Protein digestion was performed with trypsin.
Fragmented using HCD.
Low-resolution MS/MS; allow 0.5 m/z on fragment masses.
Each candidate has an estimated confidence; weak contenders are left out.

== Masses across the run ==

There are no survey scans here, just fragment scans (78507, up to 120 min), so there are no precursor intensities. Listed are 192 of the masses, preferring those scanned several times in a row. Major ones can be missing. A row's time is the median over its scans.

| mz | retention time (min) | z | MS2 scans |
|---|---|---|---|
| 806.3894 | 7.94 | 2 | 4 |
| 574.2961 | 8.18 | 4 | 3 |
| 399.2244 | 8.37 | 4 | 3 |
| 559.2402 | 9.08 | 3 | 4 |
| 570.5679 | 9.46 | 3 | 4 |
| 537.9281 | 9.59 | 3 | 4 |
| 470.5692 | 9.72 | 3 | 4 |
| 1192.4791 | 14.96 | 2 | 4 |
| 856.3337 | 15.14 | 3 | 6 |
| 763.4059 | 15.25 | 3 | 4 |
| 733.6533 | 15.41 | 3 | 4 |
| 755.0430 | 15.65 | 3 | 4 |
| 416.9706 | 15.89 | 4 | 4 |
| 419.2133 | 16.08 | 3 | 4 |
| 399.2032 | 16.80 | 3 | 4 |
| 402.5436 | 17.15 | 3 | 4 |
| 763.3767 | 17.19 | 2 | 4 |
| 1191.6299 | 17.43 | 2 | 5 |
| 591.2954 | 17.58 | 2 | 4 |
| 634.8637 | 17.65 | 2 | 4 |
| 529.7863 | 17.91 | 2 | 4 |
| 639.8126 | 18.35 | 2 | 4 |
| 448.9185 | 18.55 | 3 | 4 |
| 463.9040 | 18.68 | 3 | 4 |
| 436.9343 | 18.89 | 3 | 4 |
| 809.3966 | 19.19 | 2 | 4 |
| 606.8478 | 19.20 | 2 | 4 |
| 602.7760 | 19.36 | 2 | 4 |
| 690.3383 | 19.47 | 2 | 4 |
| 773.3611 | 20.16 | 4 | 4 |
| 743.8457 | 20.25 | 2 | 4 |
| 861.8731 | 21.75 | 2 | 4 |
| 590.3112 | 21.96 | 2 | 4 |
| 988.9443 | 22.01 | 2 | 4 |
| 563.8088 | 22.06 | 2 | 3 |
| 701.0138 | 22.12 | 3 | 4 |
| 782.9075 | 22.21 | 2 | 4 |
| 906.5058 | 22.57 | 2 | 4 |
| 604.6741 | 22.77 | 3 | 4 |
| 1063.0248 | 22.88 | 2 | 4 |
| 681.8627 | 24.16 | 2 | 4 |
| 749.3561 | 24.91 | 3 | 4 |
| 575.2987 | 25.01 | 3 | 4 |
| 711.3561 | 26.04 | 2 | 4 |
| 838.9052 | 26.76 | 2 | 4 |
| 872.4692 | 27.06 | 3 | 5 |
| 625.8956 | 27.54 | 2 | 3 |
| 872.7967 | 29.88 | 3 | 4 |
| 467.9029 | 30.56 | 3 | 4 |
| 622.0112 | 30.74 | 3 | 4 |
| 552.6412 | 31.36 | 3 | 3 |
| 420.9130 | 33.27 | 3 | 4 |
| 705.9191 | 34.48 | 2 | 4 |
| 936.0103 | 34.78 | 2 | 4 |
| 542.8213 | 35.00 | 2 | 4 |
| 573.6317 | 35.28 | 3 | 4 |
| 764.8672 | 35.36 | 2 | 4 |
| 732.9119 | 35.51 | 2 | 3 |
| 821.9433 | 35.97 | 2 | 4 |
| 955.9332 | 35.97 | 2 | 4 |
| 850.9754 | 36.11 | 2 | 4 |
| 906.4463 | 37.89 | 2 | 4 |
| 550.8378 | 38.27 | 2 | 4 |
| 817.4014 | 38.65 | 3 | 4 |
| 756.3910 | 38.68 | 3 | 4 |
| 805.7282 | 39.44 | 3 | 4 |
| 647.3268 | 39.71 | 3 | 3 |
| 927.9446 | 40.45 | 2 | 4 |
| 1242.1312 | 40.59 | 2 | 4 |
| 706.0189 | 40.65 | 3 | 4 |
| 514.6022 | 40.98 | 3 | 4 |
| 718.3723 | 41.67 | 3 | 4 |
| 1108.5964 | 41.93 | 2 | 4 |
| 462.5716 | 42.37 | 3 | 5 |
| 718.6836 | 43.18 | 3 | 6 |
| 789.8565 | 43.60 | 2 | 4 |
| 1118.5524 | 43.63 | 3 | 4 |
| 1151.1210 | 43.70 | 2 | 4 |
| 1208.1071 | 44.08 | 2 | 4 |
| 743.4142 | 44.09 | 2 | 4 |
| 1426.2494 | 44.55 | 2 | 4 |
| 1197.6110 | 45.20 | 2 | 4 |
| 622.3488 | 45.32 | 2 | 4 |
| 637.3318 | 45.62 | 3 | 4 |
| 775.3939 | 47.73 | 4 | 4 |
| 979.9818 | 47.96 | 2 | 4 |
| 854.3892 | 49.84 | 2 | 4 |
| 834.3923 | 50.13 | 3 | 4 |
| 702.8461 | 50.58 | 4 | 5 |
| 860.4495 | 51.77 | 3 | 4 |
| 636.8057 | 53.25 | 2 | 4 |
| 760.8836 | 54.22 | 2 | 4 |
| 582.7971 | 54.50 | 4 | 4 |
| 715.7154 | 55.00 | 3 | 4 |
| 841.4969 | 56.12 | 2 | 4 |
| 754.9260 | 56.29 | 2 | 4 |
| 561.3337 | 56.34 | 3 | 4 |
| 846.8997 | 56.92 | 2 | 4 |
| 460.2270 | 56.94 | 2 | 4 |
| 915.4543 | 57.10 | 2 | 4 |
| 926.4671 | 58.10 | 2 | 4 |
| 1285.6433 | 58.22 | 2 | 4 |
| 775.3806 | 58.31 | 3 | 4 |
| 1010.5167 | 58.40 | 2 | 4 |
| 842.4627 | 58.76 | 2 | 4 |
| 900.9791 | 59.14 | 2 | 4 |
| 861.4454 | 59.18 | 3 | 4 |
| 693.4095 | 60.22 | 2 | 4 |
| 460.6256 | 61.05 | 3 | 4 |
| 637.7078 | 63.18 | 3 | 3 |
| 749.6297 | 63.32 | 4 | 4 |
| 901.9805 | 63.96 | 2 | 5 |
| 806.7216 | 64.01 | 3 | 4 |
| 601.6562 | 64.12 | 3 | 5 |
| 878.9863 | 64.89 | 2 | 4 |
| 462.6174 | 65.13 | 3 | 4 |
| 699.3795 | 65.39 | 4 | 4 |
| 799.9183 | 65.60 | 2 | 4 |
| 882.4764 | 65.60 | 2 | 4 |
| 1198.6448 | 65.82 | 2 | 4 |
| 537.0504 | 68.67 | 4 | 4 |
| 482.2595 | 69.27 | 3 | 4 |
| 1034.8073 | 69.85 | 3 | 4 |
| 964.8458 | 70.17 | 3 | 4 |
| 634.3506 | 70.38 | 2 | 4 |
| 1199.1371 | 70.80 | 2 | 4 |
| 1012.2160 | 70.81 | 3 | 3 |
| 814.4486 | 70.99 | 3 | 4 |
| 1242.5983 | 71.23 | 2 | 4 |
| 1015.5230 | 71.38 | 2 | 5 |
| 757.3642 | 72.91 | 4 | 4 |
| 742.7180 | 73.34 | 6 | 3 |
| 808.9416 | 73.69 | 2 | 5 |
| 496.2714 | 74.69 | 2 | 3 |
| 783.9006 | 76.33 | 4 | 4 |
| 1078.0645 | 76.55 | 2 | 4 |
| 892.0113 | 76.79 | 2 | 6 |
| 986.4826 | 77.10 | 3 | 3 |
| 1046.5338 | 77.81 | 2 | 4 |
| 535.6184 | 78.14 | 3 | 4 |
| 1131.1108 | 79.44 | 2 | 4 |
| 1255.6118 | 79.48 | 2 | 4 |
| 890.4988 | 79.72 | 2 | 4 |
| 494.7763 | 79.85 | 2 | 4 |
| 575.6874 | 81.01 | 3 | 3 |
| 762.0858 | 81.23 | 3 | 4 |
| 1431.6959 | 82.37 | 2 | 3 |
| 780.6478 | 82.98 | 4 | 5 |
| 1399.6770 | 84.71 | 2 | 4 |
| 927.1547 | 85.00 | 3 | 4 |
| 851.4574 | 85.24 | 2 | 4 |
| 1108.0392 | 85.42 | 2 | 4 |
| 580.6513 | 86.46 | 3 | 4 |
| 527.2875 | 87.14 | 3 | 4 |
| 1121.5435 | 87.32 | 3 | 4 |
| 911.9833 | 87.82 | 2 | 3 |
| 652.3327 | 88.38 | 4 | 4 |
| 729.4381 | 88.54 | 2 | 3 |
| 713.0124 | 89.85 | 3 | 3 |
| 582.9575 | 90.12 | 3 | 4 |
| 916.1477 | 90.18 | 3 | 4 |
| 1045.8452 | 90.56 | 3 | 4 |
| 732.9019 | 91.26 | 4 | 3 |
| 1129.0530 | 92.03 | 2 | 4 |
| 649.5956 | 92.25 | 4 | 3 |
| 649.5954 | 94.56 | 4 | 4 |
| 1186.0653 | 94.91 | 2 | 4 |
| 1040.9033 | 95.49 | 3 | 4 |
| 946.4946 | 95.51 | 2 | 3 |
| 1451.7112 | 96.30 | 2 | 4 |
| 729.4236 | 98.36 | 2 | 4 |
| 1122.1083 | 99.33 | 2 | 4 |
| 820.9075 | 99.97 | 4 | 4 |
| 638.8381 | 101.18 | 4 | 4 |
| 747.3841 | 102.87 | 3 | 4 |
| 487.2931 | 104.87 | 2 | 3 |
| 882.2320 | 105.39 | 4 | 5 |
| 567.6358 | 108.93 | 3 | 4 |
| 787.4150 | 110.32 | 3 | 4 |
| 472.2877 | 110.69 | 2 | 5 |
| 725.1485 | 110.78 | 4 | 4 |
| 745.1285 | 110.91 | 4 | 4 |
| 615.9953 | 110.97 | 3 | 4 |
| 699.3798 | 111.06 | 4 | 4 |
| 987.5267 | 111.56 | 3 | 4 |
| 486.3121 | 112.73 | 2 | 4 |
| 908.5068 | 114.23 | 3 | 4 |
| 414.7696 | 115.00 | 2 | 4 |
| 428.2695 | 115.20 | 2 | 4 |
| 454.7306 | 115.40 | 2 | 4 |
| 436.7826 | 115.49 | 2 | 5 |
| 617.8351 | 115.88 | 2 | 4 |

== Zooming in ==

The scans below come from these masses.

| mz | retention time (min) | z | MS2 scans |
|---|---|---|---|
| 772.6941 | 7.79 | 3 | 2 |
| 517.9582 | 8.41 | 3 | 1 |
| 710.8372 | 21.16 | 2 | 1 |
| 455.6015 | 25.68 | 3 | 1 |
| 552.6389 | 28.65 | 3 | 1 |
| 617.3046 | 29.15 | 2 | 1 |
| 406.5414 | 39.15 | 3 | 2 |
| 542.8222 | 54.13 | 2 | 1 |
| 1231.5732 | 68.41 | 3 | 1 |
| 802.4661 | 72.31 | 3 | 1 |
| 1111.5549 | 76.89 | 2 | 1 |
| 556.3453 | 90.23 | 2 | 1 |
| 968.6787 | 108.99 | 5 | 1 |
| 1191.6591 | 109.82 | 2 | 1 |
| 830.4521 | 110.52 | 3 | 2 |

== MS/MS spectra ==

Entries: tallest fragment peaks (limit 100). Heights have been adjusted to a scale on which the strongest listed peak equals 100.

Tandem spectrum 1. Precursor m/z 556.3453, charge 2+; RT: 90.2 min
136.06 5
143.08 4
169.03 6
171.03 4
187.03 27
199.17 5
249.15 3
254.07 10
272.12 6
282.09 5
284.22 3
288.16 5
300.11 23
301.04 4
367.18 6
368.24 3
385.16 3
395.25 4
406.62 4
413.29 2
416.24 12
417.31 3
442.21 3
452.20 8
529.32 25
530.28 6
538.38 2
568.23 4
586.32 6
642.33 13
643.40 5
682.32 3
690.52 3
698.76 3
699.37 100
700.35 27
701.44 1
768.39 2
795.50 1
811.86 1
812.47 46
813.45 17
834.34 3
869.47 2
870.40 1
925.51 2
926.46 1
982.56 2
Explained peaks: y2 288.16; y3 416.24; y4 529.32; y5 642.33; y6 699.37; y7 812.47; y9 982.56; b2 187.03; b3 300.11; b4 413.29; y6-NH3 682.32; y7-NH3 795.50; b2-H2O 169.03; b3-H2O 282.09; b4-H2O 395.25; b5-H2O 452.20; a3 272.12; a4 385.16; a5 442.21; y3 isotope 417.31; y4 isotope 530.28; y5 isotope 643.40; y6 isotope 700.35; y7 isotope 813.45
Top candidate: EGIIGLLQRL
Probability correct: 99%

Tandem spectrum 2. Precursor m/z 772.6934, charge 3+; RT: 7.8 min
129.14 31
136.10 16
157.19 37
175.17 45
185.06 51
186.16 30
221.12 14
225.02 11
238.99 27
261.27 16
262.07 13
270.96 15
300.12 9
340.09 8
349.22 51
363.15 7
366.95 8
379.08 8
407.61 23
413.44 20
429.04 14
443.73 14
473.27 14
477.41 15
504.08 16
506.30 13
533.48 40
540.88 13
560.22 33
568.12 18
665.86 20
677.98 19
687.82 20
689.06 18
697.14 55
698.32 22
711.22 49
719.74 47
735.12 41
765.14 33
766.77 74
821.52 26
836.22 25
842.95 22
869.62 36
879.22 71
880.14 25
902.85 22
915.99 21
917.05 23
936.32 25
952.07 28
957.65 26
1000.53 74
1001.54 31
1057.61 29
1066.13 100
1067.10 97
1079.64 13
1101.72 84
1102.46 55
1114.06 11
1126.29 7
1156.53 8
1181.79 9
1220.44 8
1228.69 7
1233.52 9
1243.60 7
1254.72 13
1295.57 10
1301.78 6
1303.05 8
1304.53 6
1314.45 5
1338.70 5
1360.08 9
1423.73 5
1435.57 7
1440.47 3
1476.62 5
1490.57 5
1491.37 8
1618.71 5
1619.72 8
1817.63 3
Explained peaks: y1 175.17; y4 473.27; y5 560.22; y6 697.14; y6^2+ 349.22; y7^2+ 413.44; y14^2+ 821.52; y15^2+ 879.22; y17^2+ 1000.53; y18^2+ 1066.13; y18^3+ 711.22; y19^2+ 1101.72; b2 185.06; b13 1490.57; b14 1618.71; b17^2+ 957.65; y11-H2O 1295.57; a2 157.19; y12^2+ or y19^3+ 735.12; y16^2+ or y8-H2O 936.32; y6 isotope 698.32
Top candidate: IAMENDDGRTEEEKHSAVQR as its M+1 isotope
Probability correct: 85%
Competing matches: IAMEN[Deamidated]DDGRTEEEKHSAVQR - 5%

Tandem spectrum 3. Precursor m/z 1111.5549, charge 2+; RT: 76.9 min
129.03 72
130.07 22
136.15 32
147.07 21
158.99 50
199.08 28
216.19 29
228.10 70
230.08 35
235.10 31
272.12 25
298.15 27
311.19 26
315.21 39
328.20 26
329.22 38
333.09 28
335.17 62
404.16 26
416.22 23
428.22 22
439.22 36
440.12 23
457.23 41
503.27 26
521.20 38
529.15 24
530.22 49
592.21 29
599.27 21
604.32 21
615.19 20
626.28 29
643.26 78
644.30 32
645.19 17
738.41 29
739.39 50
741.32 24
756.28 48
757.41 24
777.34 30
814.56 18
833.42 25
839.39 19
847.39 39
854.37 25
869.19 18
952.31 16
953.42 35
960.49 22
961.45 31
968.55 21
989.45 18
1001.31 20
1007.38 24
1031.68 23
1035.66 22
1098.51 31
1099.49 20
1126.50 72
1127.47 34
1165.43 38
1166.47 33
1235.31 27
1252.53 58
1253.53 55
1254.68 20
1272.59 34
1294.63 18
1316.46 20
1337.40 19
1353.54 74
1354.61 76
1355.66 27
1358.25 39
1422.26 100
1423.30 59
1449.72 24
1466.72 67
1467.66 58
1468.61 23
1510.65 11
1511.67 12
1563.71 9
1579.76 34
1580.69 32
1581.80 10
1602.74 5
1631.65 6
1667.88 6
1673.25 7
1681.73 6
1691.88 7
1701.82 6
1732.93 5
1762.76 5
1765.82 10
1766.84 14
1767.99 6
Explained peaks: y3 335.17; y4 521.20; y5 592.21; y7 777.34; y9 1007.38; y11 1165.43; y12 1252.53; y13 1353.54; y14 1466.72; y15 1579.76; y16 1765.82; b2 228.10; b3 329.22; b4 457.23; b5 643.26; b6 756.28; b16 1701.82; y4-H2O 503.27; y9-H2O 989.45; y14-NH3 1449.72; b3-H2O 311.19; b4-H2O 439.22; b5-NH3 626.28; b6-H2O 738.41; b6-NH3 739.39; b8-NH3 953.42; a5 615.19; a15 1602.74; imm(W) 158.99; b5 isotope 644.30; b6 isotope 757.41; y11 isotope 1166.47; y12 isotope 1253.53; y13 isotope 1354.61; y14 isotope 1467.66; y15 isotope 1580.69
Top candidate: INTQWLLTSGTTEANAWKST
Probability correct: 99%

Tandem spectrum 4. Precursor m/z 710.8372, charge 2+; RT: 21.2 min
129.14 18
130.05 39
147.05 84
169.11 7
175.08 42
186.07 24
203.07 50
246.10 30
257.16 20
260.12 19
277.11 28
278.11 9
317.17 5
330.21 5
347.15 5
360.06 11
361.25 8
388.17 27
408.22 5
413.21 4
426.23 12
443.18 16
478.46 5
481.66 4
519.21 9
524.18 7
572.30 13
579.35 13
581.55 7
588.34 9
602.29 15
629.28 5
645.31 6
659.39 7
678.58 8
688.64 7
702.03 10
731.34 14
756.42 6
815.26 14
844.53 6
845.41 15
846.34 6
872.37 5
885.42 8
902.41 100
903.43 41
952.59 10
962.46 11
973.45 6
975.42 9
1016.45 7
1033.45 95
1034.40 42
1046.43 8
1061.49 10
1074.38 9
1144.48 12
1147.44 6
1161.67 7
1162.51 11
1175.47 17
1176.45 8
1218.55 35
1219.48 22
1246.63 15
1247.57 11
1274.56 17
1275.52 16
Explained peaks: y1 147.05; y2 246.10; y3 347.15; y5 602.29; y6 731.34; y7 845.41; y8 902.41; y9 1033.45; y10 1161.67; y10^2+ 581.55; y11 1218.55; y12^2+ 645.31; b2 203.07; b3 260.12; b4 388.17; b5 519.21; b9 975.42; b10 1074.38; b11 1175.47; b11^2+ 588.34; b12 1274.56; y1-NH3 130.05; y3-NH3 330.21; y8-NH3 885.42; y9-NH3 1016.45; y10-NH3 1144.48; y10-H2O^2+ 572.30; a2 175.08; a4 360.06; a10 1046.43; a11 1147.44; precursor-H2O^2+ 702.03; y7 isotope 846.34; y8 isotope 903.43; y9 isotope 1034.40; b11 isotope 1176.45; y11 isotope 1219.48; b12 isotope 1275.52
Top candidate: MAGQMGNERVTVQ
Probability correct: 99%

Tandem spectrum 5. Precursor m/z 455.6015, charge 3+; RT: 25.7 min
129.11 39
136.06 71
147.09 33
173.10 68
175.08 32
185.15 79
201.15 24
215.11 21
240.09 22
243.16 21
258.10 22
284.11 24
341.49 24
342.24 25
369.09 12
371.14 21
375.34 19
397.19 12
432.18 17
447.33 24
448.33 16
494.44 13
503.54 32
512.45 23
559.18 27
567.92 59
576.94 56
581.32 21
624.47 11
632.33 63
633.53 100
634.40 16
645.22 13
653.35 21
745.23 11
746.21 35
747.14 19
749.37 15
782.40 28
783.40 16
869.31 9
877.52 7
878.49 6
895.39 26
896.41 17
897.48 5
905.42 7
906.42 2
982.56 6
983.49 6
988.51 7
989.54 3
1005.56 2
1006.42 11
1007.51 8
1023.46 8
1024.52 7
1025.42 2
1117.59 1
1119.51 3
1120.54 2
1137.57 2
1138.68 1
Explained peaks: y1 147.09; y2 284.11; y3 397.19; y5 653.35; y6 782.40; y7 895.39; y8 1023.46; y8^2+ 512.45; y9^2+ 576.94; y10^2+ 633.53; b3 342.24; y1-H2O 129.11; y7-H2O 877.52; y8-H2O 1005.56; y9-H2O^2+ 567.92; y10-H2O^2+ 624.47; a2 185.15; y6 isotope 783.40; y7 isotope 896.41
Top candidate: VLEQIEKQLHK
Probability correct: 99%

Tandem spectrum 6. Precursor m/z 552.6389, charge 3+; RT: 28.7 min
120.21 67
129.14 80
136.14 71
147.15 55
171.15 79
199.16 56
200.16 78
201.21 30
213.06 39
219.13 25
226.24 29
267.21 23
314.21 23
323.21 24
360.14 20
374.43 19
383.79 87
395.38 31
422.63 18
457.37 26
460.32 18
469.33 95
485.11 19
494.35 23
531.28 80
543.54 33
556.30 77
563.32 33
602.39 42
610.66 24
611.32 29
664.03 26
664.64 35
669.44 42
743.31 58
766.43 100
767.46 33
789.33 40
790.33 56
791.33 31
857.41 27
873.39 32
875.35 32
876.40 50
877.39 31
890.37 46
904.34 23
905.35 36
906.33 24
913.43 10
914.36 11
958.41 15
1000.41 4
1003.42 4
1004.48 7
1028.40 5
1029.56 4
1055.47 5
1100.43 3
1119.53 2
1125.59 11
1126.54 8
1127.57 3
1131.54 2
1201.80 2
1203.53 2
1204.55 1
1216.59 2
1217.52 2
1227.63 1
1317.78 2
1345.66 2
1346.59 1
Explained peaks: y1 147.15; y4 469.33; y5 556.30; y6 669.44; y7 766.43; y7^2+ 383.79; y8 913.43; y8^2+ 457.37; y10 1125.59; y10^2+ 563.32; b5 531.28; b7 743.31; b8 890.37; b9^2+ 494.35; b10 1100.43; y1-H2O 129.14; b6-NH3 611.32; imm(F) 120.21; y7 isotope 767.46; y10 isotope 1126.54
Top candidate: SKESVPDFPLSPPKK
Probability correct: 99%

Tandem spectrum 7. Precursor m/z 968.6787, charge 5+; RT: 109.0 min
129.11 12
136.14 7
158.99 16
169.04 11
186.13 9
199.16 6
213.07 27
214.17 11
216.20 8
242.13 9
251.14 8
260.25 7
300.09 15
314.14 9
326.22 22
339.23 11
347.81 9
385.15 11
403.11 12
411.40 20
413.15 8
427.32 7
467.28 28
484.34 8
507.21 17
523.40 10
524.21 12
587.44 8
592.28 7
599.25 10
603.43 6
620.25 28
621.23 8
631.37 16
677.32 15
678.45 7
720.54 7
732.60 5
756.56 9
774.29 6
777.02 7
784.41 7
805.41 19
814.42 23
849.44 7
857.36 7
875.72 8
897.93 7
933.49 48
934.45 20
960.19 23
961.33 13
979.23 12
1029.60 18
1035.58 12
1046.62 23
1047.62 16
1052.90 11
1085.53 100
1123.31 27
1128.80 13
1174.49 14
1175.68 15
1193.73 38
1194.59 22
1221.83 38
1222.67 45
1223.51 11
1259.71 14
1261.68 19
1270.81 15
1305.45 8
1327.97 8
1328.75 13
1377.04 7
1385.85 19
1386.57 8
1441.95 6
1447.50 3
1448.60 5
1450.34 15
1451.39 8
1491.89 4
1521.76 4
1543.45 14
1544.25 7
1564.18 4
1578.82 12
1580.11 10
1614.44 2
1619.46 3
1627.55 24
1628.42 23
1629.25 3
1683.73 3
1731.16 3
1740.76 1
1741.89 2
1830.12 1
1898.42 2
Explained peaks: y2 260.25; y5 587.44; y11^2+ 720.54; y12^2+ 784.41; y15^2+ 979.23; y19^2+ 1221.83; y23^2+ 1450.34; y24^2+ 1543.45; y25^2+ 1578.82; y25^3+ 1052.90; y26^2+ 1627.55; y26^3+ 1085.53; y29^3+ 1193.73; y30^3+ 1222.67; b2 251.14; b4 507.21; b5 620.25; b6 677.32; b6^2+ 339.23; b7 805.41; b7^2+ 403.11; b8 933.49; b8^2+ 467.28; b9 1046.62; b10 1174.49; b11 1261.68; b11^2+ 631.37; y1-H2O 129.11; y2-H2O 242.13; b5-NH3 603.43; a5 592.28; b9-NH3 or y24^3+ 1029.60; b18^2+ or y16^2+ 1035.58; y22^2+ or b24^2+ 1385.85; imm(W) 158.99; b5 isotope 621.23; b6 isotope 678.45; b8 isotope 934.45; b9 isotope 1047.62
Top candidate: HLQQLGQQIQSPDLPAWEDNVGEWIEEMKEEWRHDVEVLK
Probability correct: 99%

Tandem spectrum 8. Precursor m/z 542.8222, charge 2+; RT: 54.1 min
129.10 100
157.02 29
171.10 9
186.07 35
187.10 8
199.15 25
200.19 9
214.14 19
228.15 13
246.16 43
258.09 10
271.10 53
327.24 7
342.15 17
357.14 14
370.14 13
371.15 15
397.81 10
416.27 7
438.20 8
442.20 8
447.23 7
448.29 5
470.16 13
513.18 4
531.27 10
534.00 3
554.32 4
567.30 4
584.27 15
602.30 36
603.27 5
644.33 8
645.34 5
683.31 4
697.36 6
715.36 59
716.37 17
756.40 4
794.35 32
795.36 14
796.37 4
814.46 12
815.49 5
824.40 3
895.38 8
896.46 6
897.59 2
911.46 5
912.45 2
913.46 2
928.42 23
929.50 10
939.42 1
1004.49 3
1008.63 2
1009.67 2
Explained peaks: y2 246.16; y4 416.27; y5 531.27; y6 602.30; y7 715.36; y8 814.46; y9 928.42; b2 157.02; b3 271.10; b4 370.14; b6 554.32; y2-H2O 228.15; y3-H2O 327.24; y5-H2O 513.18; y6-H2O 584.27; y7-H2O 697.36; y9-NH3 911.46; a2 129.10; a4 342.15; precursor-H2O^2+ 534.00; y6 isotope 603.27; y7 isotope 716.37; y8 isotope 815.49; y9-NH3 isotope 912.45; y9 isotope 929.50
Top candidate: GVNVLADAVKV
Probability correct: 99%

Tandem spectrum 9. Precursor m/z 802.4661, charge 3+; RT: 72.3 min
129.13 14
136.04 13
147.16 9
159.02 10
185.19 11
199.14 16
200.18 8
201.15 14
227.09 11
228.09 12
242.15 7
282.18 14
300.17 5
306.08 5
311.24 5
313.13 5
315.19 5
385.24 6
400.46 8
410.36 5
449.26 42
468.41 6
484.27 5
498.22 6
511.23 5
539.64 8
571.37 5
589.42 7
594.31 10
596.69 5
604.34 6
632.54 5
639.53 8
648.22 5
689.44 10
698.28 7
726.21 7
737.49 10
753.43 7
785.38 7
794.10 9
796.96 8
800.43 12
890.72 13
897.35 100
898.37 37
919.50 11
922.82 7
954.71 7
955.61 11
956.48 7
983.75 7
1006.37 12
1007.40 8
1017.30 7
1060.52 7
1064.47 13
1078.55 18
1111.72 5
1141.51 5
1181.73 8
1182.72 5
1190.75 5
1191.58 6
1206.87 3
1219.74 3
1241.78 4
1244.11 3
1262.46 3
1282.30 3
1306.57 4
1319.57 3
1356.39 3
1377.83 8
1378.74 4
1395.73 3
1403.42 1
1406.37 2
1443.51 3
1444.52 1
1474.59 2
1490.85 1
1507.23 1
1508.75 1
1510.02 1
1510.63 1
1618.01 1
Explained peaks: y8 800.43; y9 897.35; y9^2+ 449.26; y11 1111.72; y14^2+ 726.21; y18^2+ 954.71; b2 201.15; b3 300.17; b4^2+ 199.14; b5 498.22; b9 955.61; b11 1181.73; b12^2+ 648.22; b13 1395.73; b3-H2O 282.18; b13-H2O 1377.83; b13-H2O^2+ 689.44; y9 isotope 898.37; b9 isotope 956.48; b11 isotope 1182.72; b13-H2O isotope 1378.74
Top candidate: VTVPTLKESILLTIPPGSQAGQR
Probability correct: 90%

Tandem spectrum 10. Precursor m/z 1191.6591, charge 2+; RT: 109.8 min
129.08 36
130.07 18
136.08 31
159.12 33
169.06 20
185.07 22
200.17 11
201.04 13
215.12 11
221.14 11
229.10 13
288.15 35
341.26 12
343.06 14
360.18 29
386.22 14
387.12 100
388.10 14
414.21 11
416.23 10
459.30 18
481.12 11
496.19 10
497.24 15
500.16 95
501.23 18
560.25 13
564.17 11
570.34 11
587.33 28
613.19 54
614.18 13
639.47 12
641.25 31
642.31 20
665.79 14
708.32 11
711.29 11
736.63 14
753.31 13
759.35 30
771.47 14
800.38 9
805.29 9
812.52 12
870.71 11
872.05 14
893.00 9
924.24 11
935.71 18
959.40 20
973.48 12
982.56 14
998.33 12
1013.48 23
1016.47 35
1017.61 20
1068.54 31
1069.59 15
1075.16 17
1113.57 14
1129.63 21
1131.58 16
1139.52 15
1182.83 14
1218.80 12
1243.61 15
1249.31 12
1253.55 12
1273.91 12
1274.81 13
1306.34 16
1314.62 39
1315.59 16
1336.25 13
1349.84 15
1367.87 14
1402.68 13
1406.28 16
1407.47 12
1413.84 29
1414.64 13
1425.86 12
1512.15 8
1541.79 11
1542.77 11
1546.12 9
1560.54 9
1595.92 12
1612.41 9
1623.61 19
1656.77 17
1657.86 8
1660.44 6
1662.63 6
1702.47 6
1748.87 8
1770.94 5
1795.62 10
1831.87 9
Explained peaks: y3 360.18; y4 459.30; y5 587.33; y7 759.35; y9 959.40; y10 1016.47; y11 1129.63; y12 1243.61; y13 1314.62; y14 1413.84; y15 1541.79; y15^2+ 771.47; y16 1656.77; b2 288.15; b3 387.12; b4 500.16; b5 613.19; b9 1068.54; b10 1139.52; b11 1253.55; b15^2+ 812.52; y1-H2O 129.08; y2-NH3 229.10; b6-H2O 708.32; a15 1595.92; precursor-H2O^2+ 1182.83; b3 isotope 388.10; b4 isotope 501.23; b5 isotope 614.18; y10 isotope 1017.61; b9 isotope 1069.59; y13 isotope 1315.59; y15 isotope 1542.77; y16 isotope 1657.86
Top candidate: [Formyl]-MQVILLDKVANLGSLGDQVNVK
Probability correct: 90%

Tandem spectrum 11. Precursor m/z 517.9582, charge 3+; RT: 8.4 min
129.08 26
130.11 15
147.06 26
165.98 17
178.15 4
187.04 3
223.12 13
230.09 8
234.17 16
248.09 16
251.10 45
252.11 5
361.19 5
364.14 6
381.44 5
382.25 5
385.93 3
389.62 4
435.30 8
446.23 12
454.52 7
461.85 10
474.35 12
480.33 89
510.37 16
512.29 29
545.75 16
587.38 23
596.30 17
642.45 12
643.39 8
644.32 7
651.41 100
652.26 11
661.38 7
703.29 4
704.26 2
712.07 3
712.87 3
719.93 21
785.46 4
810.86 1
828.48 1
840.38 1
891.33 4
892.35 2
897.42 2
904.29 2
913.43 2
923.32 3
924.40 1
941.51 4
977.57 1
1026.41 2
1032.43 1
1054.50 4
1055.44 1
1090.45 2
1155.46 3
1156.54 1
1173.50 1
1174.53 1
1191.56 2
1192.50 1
Explained peaks: y1 147.06; y2 248.09; y3 361.19; y6 661.38; y9 1032.43; y11^2+ 651.41; y12^2+ 719.93; y12^3+ 480.33; b2 251.10; b3 364.14; b7 891.33; b7^2+ 446.23; b8^2+ 510.37; b9 1090.45; b9^2+ 545.75; b10 1191.56; b10^2+ 596.30; b12^2+ 703.29; y1-H2O 129.08; y2-H2O 230.09; y11-H2O^2+ 642.45; b10-H2O^2+ 587.38; a2 223.12; precursor-H2O^3+ 512.29; b7 isotope 892.35; b10 isotope 1192.50
Top candidate: LHLRQNEQATLTK
Probability correct: 99%

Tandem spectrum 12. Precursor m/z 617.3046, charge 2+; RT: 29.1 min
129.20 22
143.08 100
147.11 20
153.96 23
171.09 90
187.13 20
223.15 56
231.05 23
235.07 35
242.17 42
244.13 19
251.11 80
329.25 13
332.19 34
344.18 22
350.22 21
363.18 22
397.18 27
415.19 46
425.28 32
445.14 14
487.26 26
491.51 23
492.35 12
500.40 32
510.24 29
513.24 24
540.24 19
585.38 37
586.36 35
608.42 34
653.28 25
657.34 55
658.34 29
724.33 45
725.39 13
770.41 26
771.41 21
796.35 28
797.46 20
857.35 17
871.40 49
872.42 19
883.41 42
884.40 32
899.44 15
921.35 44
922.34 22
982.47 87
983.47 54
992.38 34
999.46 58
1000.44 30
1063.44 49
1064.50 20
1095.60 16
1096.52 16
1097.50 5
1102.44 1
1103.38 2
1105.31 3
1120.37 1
Explained peaks: y3 425.28; y4 540.24; y5 653.28; y6 724.33; y7 871.40; y8 999.46; y8^2+ 500.40; b2 235.07; b4 510.24; b3 or y6^2+ 363.18; precursor-H2O^2+ 608.42; y6 isotope 725.39; y7 isotope 872.42; y8 isotope 1000.44
Top candidate: SM[Oxidation]QFALDHLR
Probability correct: 99%

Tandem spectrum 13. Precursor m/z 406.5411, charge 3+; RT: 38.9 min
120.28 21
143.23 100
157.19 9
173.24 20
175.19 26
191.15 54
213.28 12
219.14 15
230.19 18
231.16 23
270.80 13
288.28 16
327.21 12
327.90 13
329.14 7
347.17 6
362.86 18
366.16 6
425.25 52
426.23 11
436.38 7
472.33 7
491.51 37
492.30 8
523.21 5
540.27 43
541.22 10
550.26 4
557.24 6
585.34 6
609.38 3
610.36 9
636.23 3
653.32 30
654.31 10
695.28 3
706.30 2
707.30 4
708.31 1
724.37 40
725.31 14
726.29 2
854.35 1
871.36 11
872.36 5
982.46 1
Compared with scan 12, the neutral mass is about 15.99 Da lighter. The peaks in common include scan 12's y3, y4, y5, y6 and y7. Moved by the same mass: that scan's b2 to 219.14.
Explained peaks: y1 175.19; y2 288.28; y3 425.25; y3^2+ 213.28; y4 540.27; y4^2+ 270.80; y5 653.32; y5^2+ 327.21; y6 724.37; y6^2+ 362.86; y7 871.36; y7^2+ 436.38; b2 219.14; b3 347.17; y1-H2O 157.19; y4-NH3 523.21; y6-H2O 706.30; y6-NH3 707.30; a2 191.15; imm(F) 120.28; y3 isotope 426.23; y4 isotope 541.22; y5 isotope 654.31; y6-NH3 isotope 708.31; y6 isotope 725.31; y7 isotope 872.36
Top candidate: SMQFALDHLR
Probability correct: 99%

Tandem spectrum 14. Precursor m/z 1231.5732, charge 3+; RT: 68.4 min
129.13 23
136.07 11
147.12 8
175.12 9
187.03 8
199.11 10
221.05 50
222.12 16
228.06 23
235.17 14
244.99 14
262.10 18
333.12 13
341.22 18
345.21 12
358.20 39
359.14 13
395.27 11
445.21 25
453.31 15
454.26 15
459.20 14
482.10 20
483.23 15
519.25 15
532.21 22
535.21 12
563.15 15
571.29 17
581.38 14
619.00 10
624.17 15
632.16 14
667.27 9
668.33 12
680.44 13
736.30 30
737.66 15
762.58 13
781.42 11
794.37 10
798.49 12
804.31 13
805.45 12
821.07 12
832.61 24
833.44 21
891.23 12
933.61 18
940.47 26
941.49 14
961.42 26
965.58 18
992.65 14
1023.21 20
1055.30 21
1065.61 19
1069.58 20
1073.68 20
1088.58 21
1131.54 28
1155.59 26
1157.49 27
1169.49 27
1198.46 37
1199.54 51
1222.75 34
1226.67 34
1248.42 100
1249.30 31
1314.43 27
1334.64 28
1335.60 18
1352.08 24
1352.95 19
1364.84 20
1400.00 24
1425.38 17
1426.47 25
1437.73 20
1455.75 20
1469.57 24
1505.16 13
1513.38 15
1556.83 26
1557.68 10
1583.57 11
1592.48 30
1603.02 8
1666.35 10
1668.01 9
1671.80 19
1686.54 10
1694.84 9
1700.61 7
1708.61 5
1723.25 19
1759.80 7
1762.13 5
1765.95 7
Explained peaks: no ion series assigned
Top candidate: unidentified

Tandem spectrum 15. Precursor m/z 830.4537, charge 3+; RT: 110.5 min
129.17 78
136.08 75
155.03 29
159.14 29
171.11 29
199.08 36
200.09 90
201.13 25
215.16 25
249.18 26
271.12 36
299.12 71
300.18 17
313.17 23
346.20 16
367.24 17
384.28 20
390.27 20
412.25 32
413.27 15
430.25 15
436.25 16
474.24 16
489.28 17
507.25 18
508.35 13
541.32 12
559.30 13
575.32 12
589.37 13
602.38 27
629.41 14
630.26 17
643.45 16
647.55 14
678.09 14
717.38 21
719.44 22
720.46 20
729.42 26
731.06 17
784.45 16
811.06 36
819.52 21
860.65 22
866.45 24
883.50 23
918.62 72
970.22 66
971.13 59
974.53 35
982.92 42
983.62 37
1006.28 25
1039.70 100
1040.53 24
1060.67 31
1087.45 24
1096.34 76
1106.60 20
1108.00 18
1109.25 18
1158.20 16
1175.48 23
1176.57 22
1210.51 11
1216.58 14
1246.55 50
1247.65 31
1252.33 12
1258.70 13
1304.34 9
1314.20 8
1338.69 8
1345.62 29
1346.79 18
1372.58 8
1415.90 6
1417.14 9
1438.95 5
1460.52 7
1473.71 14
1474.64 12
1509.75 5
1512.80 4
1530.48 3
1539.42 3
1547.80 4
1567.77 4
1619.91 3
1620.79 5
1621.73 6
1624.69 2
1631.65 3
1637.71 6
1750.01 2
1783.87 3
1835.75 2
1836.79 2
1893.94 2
Explained peaks: y3 390.27; y4 489.28; y5 602.38; y6 717.38; y8^2+ 474.24; y9 1060.67; y11 1246.55; y12 1345.62; y13 1473.71; y14 1620.79; y14^2+ 811.06; y14^3+ 541.32; y16^2+ 918.62; y17^2+ 982.92; y18^2+ 1039.70; y19^2+ 1096.34; y19^3+ 731.06; y22^2+ 1216.58; b3 200.09; b4 299.12; b5 412.25; b6-H2O 507.25; a4 271.12; a5 384.28; b2 or y1-H2O 129.17; y11 isotope 1247.65; y12 isotope 1346.79; y13 isotope 1474.64; y14 isotope 1621.73
Top candidate: GAAVIIESQFQVADLMVDLVSRK
Probability correct: 99%

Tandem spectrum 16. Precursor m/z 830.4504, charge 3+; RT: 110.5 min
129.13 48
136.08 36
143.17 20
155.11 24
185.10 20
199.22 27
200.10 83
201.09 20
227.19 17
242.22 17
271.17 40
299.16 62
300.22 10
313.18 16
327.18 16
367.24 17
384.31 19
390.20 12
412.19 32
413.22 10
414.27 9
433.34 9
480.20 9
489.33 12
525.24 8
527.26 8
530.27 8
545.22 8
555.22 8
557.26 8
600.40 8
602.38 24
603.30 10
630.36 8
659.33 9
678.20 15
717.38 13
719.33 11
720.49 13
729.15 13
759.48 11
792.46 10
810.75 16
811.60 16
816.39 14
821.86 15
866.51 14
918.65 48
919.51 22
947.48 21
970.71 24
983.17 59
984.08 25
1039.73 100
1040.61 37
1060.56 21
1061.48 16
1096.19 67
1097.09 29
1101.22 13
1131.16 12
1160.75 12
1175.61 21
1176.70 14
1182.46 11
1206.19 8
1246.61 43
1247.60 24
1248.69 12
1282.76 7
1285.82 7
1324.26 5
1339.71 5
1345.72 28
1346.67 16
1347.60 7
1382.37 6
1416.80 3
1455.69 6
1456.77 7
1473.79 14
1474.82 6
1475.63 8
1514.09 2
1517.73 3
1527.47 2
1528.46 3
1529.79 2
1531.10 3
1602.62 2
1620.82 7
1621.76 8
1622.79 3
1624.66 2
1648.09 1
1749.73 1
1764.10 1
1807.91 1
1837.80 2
The same precursor as scan 15 and at about the same time. Recurring here: that scan's y11, y12, y13, y14, y16^2+, y17^2+, y18^2+ and y19^2+.
Explained peaks: y3 390.20; y4 489.33; y5 602.38; y6 717.38; y7 816.39; y8 947.48; y9 1060.56; y10 1175.61; y11 1246.61; y12 1345.72; y13 1473.79; y14 1620.82; y16^2+ 918.65; y17^2+ 983.17; y18^2+ 1039.73; y19^2+ 1096.19; b2 129.13; b3 200.10; b4 299.16; b5 412.19; b6 525.24; y13-H2O 1455.69; y13-NH3 1456.77; a4 271.17; b5 isotope 413.22; y5 isotope 603.30; y9 isotope 1061.48; y10 isotope 1176.70; y11 isotope 1247.60; y12 isotope 1346.67; y13 isotope 1474.82; y14 isotope 1621.76
Top candidate: GAAVIIESQFQVADLMVDLVSRK
Probability correct: 99%

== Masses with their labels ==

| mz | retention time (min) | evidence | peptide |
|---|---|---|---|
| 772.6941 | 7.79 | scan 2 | IAMENDDGRTEEEKHSAVQR as its M+1 isotope |
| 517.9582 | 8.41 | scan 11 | LHLRQNEQATLTK |
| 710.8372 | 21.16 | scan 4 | MAGQMGNERVTVQ |
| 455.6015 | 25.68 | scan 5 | VLEQIEKQLHK |
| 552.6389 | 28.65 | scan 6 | SKESVPDFPLSPPKK |
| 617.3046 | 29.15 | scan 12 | SM[Oxidation]QFALDHLR |
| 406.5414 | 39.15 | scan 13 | SMQFALDHLR |
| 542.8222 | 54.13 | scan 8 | GVNVLADAVKV |
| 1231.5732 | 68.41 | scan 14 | unknown |
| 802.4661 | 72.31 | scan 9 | VTVPTLKESILLTIPPGSQAGQR |
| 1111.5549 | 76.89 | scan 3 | INTQWLLTSGTTEANAWKST |
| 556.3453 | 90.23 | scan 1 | EGIIGLLQRL |
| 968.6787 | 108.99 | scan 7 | HLQQLGQQIQSPDLPAWEDNVGEWIEEMKEEWRHDVEVLK |
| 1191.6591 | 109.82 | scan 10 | [Formyl]-MQVILLDKVANLGSLGDQVNVK |
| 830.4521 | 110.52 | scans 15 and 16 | GAAVIIESQFQVADLMVDLVSRK |